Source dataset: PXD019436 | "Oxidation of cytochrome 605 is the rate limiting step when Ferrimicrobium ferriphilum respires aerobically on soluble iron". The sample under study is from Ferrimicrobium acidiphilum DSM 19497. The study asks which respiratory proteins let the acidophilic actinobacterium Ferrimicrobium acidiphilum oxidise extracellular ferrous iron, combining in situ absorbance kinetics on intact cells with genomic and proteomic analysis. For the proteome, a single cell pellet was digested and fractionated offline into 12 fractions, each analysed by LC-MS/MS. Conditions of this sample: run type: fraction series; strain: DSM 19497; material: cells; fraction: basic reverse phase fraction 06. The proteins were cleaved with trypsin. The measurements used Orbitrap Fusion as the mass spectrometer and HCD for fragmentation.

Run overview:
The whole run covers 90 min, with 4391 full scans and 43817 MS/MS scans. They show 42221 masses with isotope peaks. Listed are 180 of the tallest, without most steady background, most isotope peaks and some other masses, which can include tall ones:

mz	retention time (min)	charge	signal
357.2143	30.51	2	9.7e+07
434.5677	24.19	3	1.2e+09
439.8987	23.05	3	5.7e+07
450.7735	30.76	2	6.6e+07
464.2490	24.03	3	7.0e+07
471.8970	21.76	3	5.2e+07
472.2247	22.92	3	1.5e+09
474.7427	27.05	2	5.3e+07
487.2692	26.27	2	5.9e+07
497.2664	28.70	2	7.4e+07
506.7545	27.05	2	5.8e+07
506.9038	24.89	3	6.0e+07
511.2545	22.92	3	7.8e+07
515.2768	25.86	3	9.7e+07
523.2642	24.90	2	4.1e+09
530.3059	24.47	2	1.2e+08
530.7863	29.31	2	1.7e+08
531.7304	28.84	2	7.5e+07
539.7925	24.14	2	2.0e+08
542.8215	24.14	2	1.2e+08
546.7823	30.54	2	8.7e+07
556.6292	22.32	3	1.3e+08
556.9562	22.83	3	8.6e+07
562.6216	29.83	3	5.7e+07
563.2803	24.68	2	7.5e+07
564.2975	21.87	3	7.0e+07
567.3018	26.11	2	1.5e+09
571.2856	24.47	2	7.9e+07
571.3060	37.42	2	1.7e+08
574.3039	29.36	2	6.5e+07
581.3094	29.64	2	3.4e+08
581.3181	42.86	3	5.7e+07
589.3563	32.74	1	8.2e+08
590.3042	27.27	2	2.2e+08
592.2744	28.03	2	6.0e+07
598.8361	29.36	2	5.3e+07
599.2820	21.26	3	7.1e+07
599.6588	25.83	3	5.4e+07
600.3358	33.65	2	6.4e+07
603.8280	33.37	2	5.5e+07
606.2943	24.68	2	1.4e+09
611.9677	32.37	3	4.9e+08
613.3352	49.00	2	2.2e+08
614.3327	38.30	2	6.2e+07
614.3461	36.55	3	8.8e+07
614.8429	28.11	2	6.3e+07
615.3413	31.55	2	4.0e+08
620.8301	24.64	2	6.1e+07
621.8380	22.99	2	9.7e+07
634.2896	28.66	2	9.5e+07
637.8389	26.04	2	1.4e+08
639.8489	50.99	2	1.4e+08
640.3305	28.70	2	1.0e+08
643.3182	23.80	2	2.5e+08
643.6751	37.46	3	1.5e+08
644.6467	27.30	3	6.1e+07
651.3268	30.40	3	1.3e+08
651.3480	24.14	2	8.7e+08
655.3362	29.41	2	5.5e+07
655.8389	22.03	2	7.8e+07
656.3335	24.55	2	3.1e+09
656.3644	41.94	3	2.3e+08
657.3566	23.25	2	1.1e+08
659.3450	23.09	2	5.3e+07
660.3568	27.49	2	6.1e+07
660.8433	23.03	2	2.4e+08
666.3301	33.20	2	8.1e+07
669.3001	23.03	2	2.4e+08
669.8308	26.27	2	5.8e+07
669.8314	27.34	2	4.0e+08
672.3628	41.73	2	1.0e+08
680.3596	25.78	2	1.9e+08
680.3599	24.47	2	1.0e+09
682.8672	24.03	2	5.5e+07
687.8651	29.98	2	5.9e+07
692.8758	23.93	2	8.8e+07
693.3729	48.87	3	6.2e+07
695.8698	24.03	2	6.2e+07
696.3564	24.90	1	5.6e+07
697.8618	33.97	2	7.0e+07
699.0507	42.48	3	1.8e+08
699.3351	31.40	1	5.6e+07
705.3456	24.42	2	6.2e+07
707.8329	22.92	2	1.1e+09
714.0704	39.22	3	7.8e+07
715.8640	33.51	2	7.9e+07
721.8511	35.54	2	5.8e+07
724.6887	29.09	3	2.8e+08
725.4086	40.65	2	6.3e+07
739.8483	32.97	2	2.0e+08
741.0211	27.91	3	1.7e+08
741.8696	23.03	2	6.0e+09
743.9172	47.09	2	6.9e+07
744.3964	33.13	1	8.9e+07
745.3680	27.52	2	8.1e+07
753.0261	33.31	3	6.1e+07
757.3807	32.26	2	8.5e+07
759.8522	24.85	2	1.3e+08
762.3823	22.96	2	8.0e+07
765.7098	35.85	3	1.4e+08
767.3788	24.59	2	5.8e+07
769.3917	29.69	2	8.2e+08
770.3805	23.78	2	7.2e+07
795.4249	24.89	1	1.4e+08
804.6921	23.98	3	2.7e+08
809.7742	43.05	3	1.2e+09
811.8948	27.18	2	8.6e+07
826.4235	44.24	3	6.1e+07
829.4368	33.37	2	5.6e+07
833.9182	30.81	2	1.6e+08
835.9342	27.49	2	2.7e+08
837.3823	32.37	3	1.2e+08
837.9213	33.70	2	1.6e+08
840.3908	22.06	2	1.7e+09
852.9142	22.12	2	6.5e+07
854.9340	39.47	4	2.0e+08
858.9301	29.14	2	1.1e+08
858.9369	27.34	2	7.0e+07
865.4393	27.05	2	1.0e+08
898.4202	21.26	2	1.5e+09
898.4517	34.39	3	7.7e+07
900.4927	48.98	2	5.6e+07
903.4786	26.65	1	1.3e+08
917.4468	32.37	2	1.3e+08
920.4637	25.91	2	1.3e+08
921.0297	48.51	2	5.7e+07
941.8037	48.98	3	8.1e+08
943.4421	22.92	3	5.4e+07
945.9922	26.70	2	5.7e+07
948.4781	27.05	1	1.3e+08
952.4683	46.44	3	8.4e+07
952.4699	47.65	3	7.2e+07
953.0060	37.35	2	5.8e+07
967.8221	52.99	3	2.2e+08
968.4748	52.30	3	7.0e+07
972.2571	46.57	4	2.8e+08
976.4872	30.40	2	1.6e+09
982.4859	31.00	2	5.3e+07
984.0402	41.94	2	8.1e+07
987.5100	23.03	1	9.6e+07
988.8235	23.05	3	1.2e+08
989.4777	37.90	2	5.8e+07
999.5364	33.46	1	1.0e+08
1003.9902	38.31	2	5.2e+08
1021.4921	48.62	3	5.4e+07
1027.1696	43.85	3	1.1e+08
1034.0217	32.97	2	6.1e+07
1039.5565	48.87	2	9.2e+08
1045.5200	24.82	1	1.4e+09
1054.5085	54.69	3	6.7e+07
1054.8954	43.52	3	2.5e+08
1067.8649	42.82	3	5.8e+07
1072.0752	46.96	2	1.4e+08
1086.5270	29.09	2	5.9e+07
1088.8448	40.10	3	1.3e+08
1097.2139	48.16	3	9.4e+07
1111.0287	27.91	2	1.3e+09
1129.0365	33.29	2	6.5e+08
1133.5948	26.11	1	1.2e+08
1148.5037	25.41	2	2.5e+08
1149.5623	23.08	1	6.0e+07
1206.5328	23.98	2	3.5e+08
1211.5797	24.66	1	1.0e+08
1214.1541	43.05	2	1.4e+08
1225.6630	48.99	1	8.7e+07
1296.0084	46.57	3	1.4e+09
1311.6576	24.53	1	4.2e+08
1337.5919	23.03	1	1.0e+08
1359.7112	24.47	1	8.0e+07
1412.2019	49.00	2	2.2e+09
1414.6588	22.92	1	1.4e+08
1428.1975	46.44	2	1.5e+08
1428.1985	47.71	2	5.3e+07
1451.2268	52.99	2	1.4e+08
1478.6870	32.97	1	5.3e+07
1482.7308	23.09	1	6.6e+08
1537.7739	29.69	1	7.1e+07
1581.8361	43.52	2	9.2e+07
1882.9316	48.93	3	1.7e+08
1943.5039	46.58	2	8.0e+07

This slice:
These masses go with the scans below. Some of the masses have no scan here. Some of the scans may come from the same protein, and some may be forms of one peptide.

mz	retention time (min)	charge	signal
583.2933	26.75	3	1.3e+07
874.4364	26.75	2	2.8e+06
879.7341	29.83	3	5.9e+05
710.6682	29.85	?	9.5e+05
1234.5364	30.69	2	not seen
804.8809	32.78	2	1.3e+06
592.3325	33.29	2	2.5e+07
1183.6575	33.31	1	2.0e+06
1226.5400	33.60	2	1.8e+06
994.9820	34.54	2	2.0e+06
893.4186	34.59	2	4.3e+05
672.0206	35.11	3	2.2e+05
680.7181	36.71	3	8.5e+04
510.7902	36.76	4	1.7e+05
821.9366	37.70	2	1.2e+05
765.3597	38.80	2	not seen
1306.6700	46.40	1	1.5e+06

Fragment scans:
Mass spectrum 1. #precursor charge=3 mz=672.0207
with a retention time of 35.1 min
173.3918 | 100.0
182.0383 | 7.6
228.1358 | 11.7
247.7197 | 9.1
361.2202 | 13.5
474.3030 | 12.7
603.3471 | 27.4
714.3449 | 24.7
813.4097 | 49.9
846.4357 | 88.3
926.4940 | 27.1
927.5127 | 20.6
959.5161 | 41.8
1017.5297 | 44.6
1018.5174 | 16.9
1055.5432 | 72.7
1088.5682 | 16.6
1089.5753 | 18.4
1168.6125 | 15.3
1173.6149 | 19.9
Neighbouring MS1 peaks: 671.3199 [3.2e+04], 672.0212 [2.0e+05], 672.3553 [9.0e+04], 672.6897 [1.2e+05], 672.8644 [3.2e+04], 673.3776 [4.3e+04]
Fragment annotation:
internal LN: 228.14
y3: 361.22
y4: 474.30
y5: 603.35
b6: 714.34
b7: 813.41
y7: 846.44
b8: 926.49
y8: 959.52
b9: 1055.54
y9: 1088.57
y9 isotope: 1089.58
b10: 1168.61
Best match: VDRVEDVLELNQ[+0.9840]EISVR (65%) / VDRVEDVLELN[+0.9840]QEISVR (30%)
Positional isomers that this scan does not fully resolve.
From: Polyribonucleotide nucleotidyltransferase (pnp, A0A0D8FYI0)

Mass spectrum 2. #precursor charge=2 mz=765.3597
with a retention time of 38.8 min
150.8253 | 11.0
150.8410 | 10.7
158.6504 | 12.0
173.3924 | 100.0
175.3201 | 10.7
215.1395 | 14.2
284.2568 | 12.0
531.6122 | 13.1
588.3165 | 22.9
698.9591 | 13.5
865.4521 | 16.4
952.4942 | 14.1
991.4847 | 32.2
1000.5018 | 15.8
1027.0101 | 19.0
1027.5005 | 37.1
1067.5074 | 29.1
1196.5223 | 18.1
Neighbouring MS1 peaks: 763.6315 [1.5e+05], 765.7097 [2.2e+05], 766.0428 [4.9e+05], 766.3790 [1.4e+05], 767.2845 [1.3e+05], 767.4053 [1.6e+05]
Fragment annotation:
y7: 865.45
y9: 1067.51
y10: 1196.52
Best match: VSFEDSFETELAR (90%)
From: Polyribonucleotide nucleotidyltransferase (pnp, A0A0D8FYI0)

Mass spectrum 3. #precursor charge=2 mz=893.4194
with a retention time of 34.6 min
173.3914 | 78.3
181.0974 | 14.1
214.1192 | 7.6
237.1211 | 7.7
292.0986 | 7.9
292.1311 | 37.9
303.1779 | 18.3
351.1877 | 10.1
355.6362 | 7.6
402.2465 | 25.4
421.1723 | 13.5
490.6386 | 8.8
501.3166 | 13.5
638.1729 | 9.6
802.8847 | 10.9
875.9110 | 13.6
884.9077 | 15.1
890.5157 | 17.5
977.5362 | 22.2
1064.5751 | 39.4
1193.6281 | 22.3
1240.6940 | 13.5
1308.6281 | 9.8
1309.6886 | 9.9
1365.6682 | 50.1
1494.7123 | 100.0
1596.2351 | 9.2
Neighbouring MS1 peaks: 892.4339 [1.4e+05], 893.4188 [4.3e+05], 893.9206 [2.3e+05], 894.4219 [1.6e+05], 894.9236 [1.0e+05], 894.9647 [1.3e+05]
Fragment annotation:
b2: 292.13
y3: 303.18
y4: 402.25
b3: 421.17
y5: 501.32
y15-H2O++: 802.88
prec-NH3++: 884.91
y8: 890.52
y9: 977.54
y10: 1064.58
y11: 1193.63
y13: 1365.67
y14: 1494.71
Best match: YQEGDESSFELVVAGR (99%)
From: Polyribonucleotide nucleotidyltransferase (pnp, A0A0D8FYI0)

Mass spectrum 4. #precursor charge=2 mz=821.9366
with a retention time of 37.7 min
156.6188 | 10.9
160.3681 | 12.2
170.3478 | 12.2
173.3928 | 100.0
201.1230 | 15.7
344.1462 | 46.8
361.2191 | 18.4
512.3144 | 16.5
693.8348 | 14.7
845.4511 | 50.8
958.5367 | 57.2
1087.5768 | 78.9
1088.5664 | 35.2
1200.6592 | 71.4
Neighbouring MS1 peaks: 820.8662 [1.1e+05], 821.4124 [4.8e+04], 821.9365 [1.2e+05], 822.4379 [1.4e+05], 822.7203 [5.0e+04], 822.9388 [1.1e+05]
Fragment annotation:
a2: 201.12
b3: 344.15
y3: 361.22
y7: 845.45
y8: 958.54
y9: 1087.58
y10: 1200.66
Best match: VEDVLELNQEISVR (90%)
From: Polyribonucleotide nucleotidyltransferase (pnp, A0A0D8FYI0)

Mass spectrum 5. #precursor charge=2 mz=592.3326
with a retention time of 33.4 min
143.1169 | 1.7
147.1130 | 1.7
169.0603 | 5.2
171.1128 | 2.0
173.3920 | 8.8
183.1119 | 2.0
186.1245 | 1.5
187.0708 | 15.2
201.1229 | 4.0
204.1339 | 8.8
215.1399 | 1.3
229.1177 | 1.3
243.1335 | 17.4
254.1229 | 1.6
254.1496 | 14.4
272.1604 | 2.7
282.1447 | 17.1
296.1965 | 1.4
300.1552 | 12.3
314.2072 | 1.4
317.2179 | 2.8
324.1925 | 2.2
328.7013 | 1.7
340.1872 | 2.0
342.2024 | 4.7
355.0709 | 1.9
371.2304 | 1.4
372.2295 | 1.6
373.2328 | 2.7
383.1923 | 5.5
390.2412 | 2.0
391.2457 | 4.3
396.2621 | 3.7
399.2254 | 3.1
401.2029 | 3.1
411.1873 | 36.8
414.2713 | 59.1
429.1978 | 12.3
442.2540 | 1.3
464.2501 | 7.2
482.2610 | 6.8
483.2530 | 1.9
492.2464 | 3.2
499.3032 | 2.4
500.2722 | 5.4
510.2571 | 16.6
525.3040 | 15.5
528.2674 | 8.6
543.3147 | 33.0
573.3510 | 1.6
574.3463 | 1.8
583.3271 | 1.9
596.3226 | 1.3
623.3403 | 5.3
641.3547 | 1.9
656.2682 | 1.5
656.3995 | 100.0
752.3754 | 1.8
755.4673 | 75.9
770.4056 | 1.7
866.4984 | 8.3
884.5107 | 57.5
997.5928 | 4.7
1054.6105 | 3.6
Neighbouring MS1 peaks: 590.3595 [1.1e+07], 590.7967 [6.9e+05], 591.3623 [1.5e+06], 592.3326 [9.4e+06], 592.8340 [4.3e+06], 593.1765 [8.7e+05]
Fragment annotation:
internal GL-CO: 143.12
y1: 147.11
b2-H2O: 169.06
internal GL: 171.11
y2-H2O: 186.12
b2: 187.07
internal EV-CO: 201.12
y2: 204.13
internal LE-CO: 215.14
internal EV: 229.12
internal LE: 243.13
y5++: 272.16
b3-H2O: 282.14
b3: 300.16
y3: 317.22
internal LEV-H2O: 324.19
y6++: 328.70
internal IEP: 340.19
internal LEV: 342.20
y4-H2O: 396.26
internal GLEV: 399.23
a4: 401.20
b4-H2O: 411.19
y4: 414.27
b4: 429.20
y9++: 499.30
a5: 500.27
b5-H2O: 510.26
y5-H2O: 525.30
b5: 528.27
y5: 543.31
prec-H2O++: 583.33
b6-H2O: 623.34
b6: 641.35
y6: 656.40
b7-H2O: 752.38
y7: 755.47
y8-H2O: 866.50
y8: 884.51
y9: 997.59
y10: 1054.61
Best match: EGLEVIEPLGK (99%)
From: Protein GrpE (grpE, A0A0D8FVC0)

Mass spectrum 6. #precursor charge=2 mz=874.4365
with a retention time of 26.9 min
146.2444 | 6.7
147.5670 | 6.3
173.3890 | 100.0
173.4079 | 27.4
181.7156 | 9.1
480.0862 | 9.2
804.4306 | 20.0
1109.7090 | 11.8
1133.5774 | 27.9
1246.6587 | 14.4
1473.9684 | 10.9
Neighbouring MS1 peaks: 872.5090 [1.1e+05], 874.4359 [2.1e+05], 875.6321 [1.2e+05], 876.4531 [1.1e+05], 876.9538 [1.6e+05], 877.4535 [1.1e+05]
Fragment annotation:
y7: 804.43
y10: 1133.58
y11: 1246.66
Best match: MNQQLDTLGIEDSKR (60%) / something else (40%)
From: Polyribonucleotide nucleotidyltransferase (pnp, A0A0D8FYI0), if the peptide is right

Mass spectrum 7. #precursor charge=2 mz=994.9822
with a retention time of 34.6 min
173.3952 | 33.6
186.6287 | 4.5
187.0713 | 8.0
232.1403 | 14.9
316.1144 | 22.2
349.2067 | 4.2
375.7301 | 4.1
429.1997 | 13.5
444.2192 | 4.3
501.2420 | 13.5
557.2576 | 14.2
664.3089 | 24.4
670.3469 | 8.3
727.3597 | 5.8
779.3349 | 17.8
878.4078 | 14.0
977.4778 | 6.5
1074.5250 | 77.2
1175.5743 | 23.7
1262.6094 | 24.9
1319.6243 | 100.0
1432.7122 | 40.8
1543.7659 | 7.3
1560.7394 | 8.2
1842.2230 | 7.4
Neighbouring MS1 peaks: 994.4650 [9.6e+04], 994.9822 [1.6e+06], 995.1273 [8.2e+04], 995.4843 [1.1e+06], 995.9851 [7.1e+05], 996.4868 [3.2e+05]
Fragment annotation:
b2: 187.07
y2: 232.14
b3: 316.11
b4: 429.20
y4: 444.22
y5: 501.24
b5: 557.26
y6: 664.31
b6: 670.35
b7: 727.36
y7: 779.33
y8: 878.41
y9: 977.48
y10: 1074.53
y11: 1175.57
y12: 1262.61
y13: 1319.62
y14: 1432.71
y15-NH3: 1543.77
Best match: AN[+0.9840]ELQLGSTPVVDYGPN[+0.9840]GR (98%)
From: Uncharacterized protein (FEAC_15850, A0A0D8FU46)

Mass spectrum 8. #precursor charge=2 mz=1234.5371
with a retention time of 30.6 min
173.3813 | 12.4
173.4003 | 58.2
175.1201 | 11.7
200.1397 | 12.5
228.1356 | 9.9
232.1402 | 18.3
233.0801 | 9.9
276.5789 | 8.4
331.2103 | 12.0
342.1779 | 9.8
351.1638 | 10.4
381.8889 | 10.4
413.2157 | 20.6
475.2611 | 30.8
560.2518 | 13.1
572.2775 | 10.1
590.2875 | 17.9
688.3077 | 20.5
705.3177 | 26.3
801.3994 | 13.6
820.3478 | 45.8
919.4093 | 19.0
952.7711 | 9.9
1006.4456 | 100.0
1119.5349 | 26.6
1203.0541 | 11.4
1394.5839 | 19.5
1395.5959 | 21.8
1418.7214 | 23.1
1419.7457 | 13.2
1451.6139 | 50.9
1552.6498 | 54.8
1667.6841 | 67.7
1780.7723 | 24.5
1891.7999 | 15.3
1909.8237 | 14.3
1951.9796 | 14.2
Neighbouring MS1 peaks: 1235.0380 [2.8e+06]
Fragment annotation:
y1: 175.12
a2: 200.14
b2: 228.14
y2: 232.14
y3: 331.21
b3: 342.18
b4: 413.22
y5: 475.26
b5: 560.25
y6-H2O: 572.28
y6: 590.29
b6: 688.31
y7: 705.32
b7: 801.40
y8: 820.35
y9: 919.41
y10: 1006.45
y11: 1119.53
y13: 1394.58
y13 isotope: 1395.60
y14: 1451.61
y15: 1552.65
y16: 1667.68
y17: 1780.77
y18-NH3: 1891.80
Best match: NINAM[+15.9949]QLDTGC[+57.0215]DISVDDDGSVGR (99%)
From: Polyribonucleotide nucleotidyltransferase (pnp, A0A0D8FYI0)

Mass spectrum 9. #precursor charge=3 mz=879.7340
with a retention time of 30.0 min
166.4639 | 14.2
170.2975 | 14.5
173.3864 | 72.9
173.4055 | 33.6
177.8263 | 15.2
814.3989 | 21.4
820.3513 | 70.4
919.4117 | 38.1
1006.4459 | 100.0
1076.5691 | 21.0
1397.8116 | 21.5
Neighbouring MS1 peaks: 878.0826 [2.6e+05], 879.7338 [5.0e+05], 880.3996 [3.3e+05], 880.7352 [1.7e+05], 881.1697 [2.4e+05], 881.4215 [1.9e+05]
Against scan 8, this peptide measures about 169.12 Da heavier. Recurring here: that scan's y8, y9 and y10.
Fragment annotation:
y8: 820.35
y9: 919.41
y10: 1006.45
Best match: GKNINAMQLDTGC[+57.0215]DISVDDDGSVGR (60%) / something else (40%)
From: Polyribonucleotide nucleotidyltransferase (pnp, A0A0D8FYI0), if the peptide is right

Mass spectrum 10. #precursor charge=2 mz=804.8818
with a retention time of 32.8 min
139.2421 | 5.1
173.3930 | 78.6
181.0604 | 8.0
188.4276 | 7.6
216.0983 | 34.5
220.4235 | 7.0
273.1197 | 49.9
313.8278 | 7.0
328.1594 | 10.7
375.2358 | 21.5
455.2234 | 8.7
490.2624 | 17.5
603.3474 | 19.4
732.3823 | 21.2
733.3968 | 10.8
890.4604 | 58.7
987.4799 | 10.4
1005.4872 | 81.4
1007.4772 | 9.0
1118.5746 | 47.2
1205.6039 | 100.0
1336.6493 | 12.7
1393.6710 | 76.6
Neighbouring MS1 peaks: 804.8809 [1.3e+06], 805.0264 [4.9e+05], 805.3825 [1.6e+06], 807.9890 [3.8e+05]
Fragment annotation:
b2: 216.10
b3: 273.12
y3: 375.24
y4: 490.26
y5: 603.35
y8: 890.46
y9-H2O: 987.48
y9: 1005.49
y10: 1118.57
y11: 1205.60
y12: 1336.65
y13: 1393.67
Best match: SQGMSLDSAEIDLSR (99%)
From: ATP-dependent RecD-like DNA helicase (recD2, A0A0D8FR69)

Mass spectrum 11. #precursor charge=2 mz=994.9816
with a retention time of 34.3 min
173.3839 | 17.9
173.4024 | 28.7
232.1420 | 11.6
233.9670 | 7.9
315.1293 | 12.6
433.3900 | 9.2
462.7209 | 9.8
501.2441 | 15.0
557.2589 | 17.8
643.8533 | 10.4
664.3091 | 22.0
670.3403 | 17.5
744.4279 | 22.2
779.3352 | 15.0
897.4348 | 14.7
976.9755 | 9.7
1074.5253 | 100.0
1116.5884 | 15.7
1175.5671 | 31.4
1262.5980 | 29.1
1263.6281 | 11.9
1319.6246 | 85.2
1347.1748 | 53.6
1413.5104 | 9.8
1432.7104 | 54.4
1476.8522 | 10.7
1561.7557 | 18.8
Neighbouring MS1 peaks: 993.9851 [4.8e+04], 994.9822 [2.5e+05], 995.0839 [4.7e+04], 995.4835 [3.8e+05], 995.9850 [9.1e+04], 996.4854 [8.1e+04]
Same precursor as scan 7 and at about the same time. A modification may sit on another residue here, which would move the fragments between the two sites. The peaks in common include that scan's y5, y6, y7, y10, y11, y12, y13 and y14.
Fragment annotation:
y2: 232.14
b3: 315.13
y5: 501.24
b5: 557.26
y6: 664.31
b6: 670.34
y7: 779.34
b9-H2O: 897.43
y10: 1074.53
y11: 1175.57
y12: 1262.60
y13: 1319.62
y14: 1432.71
y15: 1561.76
Best match: ANELQ[+0.9840]LGSTPVVDYGPN[+0.9840]GR (98%)
From: Uncharacterized protein (FEAC_15850, A0A0D8FU46)

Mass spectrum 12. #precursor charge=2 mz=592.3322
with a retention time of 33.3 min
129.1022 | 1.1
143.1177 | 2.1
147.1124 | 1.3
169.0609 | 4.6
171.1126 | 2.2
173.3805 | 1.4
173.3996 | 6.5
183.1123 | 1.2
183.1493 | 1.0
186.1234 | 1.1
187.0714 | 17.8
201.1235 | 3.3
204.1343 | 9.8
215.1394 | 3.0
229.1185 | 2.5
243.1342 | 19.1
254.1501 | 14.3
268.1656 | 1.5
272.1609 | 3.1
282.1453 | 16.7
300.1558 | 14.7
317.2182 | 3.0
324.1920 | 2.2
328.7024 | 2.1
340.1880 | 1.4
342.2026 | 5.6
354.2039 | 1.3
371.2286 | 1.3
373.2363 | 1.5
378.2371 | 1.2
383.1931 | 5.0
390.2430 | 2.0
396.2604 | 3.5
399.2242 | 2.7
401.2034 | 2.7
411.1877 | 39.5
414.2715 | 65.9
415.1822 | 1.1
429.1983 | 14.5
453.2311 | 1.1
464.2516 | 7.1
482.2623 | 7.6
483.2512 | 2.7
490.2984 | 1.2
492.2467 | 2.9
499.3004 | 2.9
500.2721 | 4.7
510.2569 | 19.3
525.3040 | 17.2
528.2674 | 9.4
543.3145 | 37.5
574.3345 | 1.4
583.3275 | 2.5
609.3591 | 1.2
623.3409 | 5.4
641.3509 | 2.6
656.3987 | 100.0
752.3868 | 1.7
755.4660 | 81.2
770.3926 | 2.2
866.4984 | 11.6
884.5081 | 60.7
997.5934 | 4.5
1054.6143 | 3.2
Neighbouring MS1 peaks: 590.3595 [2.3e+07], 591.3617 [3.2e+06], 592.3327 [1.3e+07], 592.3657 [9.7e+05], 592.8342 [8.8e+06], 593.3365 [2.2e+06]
The same precursor as scan 5 and at about the same time. Shared peaks include scan 5's y5++, y6, y6++, y7, y8, y9, y9++ and y10.
Fragment annotation:
y1-H2O: 129.10
internal GL-CO: 143.12
y1: 147.11
b2-H2O: 169.06
internal GL: 171.11
y2-H2O: 186.12
b2: 187.07
internal EV-CO: 201.12
y2: 204.13
internal LE-CO: 215.14
internal EV: 229.12
internal LE: 243.13
internal PLG: 268.17
y5++: 272.16
b3-H2O: 282.15
b3: 300.16
y3: 317.22
internal LEV-H2O: 324.19
y6++: 328.70
internal IEP: 340.19
internal LEV: 342.20
y7++: 378.24
y4-H2O: 396.26
internal GLEV: 399.22
a4: 401.20
b4-H2O: 411.19
y4: 414.27
b4: 429.20
y9-H2O++: 490.30
y9++: 499.30
a5: 500.27
b5-H2O: 510.26
y5-H2O: 525.30
b5: 528.27
y5: 543.31
prec-H2O++: 583.33
b6-H2O: 623.34
b6: 641.35
y6: 656.40
b7-H2O: 752.39
y7: 755.47
b7: 770.39
y8-H2O: 866.50
y8: 884.51
y9: 997.59
y10: 1054.61
Best match: EGLEVIEPLGK (99%)
From: Protein GrpE (grpE, A0A0D8FVC0)

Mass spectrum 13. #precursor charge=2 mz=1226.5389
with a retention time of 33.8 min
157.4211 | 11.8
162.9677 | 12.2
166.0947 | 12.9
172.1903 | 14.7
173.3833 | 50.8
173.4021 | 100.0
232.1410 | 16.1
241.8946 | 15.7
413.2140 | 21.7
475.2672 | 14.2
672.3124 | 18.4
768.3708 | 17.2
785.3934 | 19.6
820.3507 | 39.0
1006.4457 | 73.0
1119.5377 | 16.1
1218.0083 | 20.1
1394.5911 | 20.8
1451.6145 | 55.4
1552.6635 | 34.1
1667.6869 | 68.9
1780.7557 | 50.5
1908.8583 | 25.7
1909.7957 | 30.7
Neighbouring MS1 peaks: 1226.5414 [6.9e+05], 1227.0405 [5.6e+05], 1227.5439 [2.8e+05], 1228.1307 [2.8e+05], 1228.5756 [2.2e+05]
Against scan 8, this peptide measures about 16.00 Da lighter. Recurring here: that scan's y8, y10, y11, y13, y14, y15, y16 and y17. Moved by the same mass: that scan's b6 to 672.31, b7 to 785.39.
Fragment annotation:
y2: 232.14
b4: 413.21
y5: 475.27
b6: 672.31
b7-NH3: 768.37
b7: 785.39
y8: 820.35
y10: 1006.45
y11: 1119.54
prec-NH3++: 1218.01
y13: 1394.59
y14: 1451.61
y15: 1552.66
y16: 1667.69
y17: 1780.76
y18: 1908.86
Best match: NINAMQLDTGC[+57.0215]DISVDDDGSVGR (99%)
From: Polyribonucleotide nucleotidyltransferase (pnp, A0A0D8FYI0)

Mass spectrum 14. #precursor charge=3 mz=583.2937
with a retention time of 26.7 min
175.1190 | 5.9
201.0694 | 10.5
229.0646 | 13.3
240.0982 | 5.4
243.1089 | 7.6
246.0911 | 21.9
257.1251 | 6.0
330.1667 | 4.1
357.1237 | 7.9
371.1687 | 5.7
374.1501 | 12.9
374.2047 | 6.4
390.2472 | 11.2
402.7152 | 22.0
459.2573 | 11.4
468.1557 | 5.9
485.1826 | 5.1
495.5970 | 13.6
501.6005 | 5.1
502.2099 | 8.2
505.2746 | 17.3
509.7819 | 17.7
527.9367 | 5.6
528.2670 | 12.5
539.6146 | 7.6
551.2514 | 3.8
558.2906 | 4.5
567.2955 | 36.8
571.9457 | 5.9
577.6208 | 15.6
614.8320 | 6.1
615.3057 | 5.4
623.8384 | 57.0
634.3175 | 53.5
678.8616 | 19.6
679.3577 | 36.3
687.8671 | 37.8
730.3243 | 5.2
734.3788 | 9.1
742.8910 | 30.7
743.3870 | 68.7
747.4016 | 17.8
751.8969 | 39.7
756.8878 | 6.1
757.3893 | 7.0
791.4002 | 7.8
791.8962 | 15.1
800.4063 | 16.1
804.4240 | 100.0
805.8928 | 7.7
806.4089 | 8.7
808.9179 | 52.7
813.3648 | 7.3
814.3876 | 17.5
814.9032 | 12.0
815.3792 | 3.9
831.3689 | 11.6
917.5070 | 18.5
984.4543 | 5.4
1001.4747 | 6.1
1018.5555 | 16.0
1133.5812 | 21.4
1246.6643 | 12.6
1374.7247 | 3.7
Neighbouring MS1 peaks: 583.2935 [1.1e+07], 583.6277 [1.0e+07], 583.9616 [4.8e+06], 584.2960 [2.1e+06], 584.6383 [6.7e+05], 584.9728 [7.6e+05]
Fragment annotation:
y1: 175.12
b2-NH3: 229.06
internal NQ: 243.11
b2: 246.09
internal QQ: 257.13
internal LDT: 330.17
b3-NH3: 357.12
internal NQQ: 371.17
b3: 374.15
y6++: 374.20
y3: 390.25
y7++: 402.72
y8++: 459.26
b4-NH3: 485.18
y13+++: 501.60
b4: 502.21
y4: 505.27
y9++: 509.78
y14+++: 539.61
y10-H2O++: 558.29
y10++: 567.30
prec-NH3+++: 577.62
y11-H2O++: 614.83
y11++: 623.84
y5: 634.32
y12-H2O++: 678.86
y12-NH3++: 679.36
y12++: 687.87
b6: 730.32
y13-H2O++: 742.89
y13-NH3++: 743.39
y6: 747.40
y13++: 751.90
y14-NH3++: 800.41
y7: 804.42
y14++: 808.92
b7-H2O: 813.36
b7: 831.37
y8: 917.51
b9-NH3: 984.45
b9: 1001.47
y9: 1018.56
y10: 1133.58
y11: 1246.66
y12: 1374.72
Best match: MNQQLDTLGIEDSKR (99%)
From: Polyribonucleotide nucleotidyltransferase (pnp, A0A0D8FYI0)

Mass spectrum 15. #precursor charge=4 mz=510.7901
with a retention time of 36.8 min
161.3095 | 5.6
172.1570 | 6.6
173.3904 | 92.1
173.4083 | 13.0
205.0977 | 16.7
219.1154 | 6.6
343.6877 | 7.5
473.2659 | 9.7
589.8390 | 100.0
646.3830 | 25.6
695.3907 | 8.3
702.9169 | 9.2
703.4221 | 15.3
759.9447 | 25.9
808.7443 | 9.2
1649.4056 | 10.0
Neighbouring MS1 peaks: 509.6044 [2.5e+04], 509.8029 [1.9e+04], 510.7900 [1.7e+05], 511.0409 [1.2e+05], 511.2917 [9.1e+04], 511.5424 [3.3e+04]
Fragment annotation:
b2: 205.10
internal AF: 219.12
y11++: 589.84
y12++: 646.38
y13++: 702.92
y13++ isotope: 703.42
y14++: 759.94
Best match: FGAFVNILPGRDGLVHISK (90%)
From: Polyribonucleotide nucleotidyltransferase (pnp, A0A0D8FYI0)

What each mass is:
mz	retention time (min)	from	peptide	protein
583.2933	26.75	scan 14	MNQQLDTLGIEDSKR	pnp
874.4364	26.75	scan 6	MNQQLDTLGIEDSKR (uncertain)	pnp, if the peptide is right
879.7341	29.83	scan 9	GKNINAMQLDTGC[+57.0215]DISVDDDGSVGR (uncertain)	pnp, if the peptide is right
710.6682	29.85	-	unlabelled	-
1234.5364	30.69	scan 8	NINAM[+15.9949]QLDTGC[+57.0215]DISVDDDGSVGR	pnp
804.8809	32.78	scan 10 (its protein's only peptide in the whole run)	SQGMSLDSAEIDLSR	recD2 (rests on one peptide)
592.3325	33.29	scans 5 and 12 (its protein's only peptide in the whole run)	EGLEVIEPLGK	grpE (rests on one peptide)
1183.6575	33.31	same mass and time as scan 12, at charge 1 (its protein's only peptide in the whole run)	EGLEVIEPLGK	grpE (rests on one peptide)
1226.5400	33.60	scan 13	NINAMQLDTGC[+57.0215]DISVDDDGSVGR	pnp
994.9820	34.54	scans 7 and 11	ANELQ[+0.9840]LGSTPVVDYGPN[+0.9840]GR	Uncharacterized protein (A0A0D8FU46)
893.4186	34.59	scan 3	YQEGDESSFELVVAGR	pnp
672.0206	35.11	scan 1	VDRVEDVLELNQ[+0.9840]EISVR (site uncertain)	pnp
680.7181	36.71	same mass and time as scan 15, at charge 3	FGAFVNILPGRDGLVHISK	pnp
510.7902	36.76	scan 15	FGAFVNILPGRDGLVHISK	pnp
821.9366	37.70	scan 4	VEDVLELNQEISVR	pnp
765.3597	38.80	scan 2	VSFEDSFETELAR	pnp
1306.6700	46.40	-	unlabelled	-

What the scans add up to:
- Scans 1, 2, 3, 4, 8, 13, 14 and 15: 7 peptides of Polyribonucleotide nucleotidyltransferase (pnp, A0A0D8FYI0). These scans cover residues 169-184, 382-396, 596-618, 661-679, 686-702 and 750-762 of its 768 residues. Scans 6 and 9 may belong here too.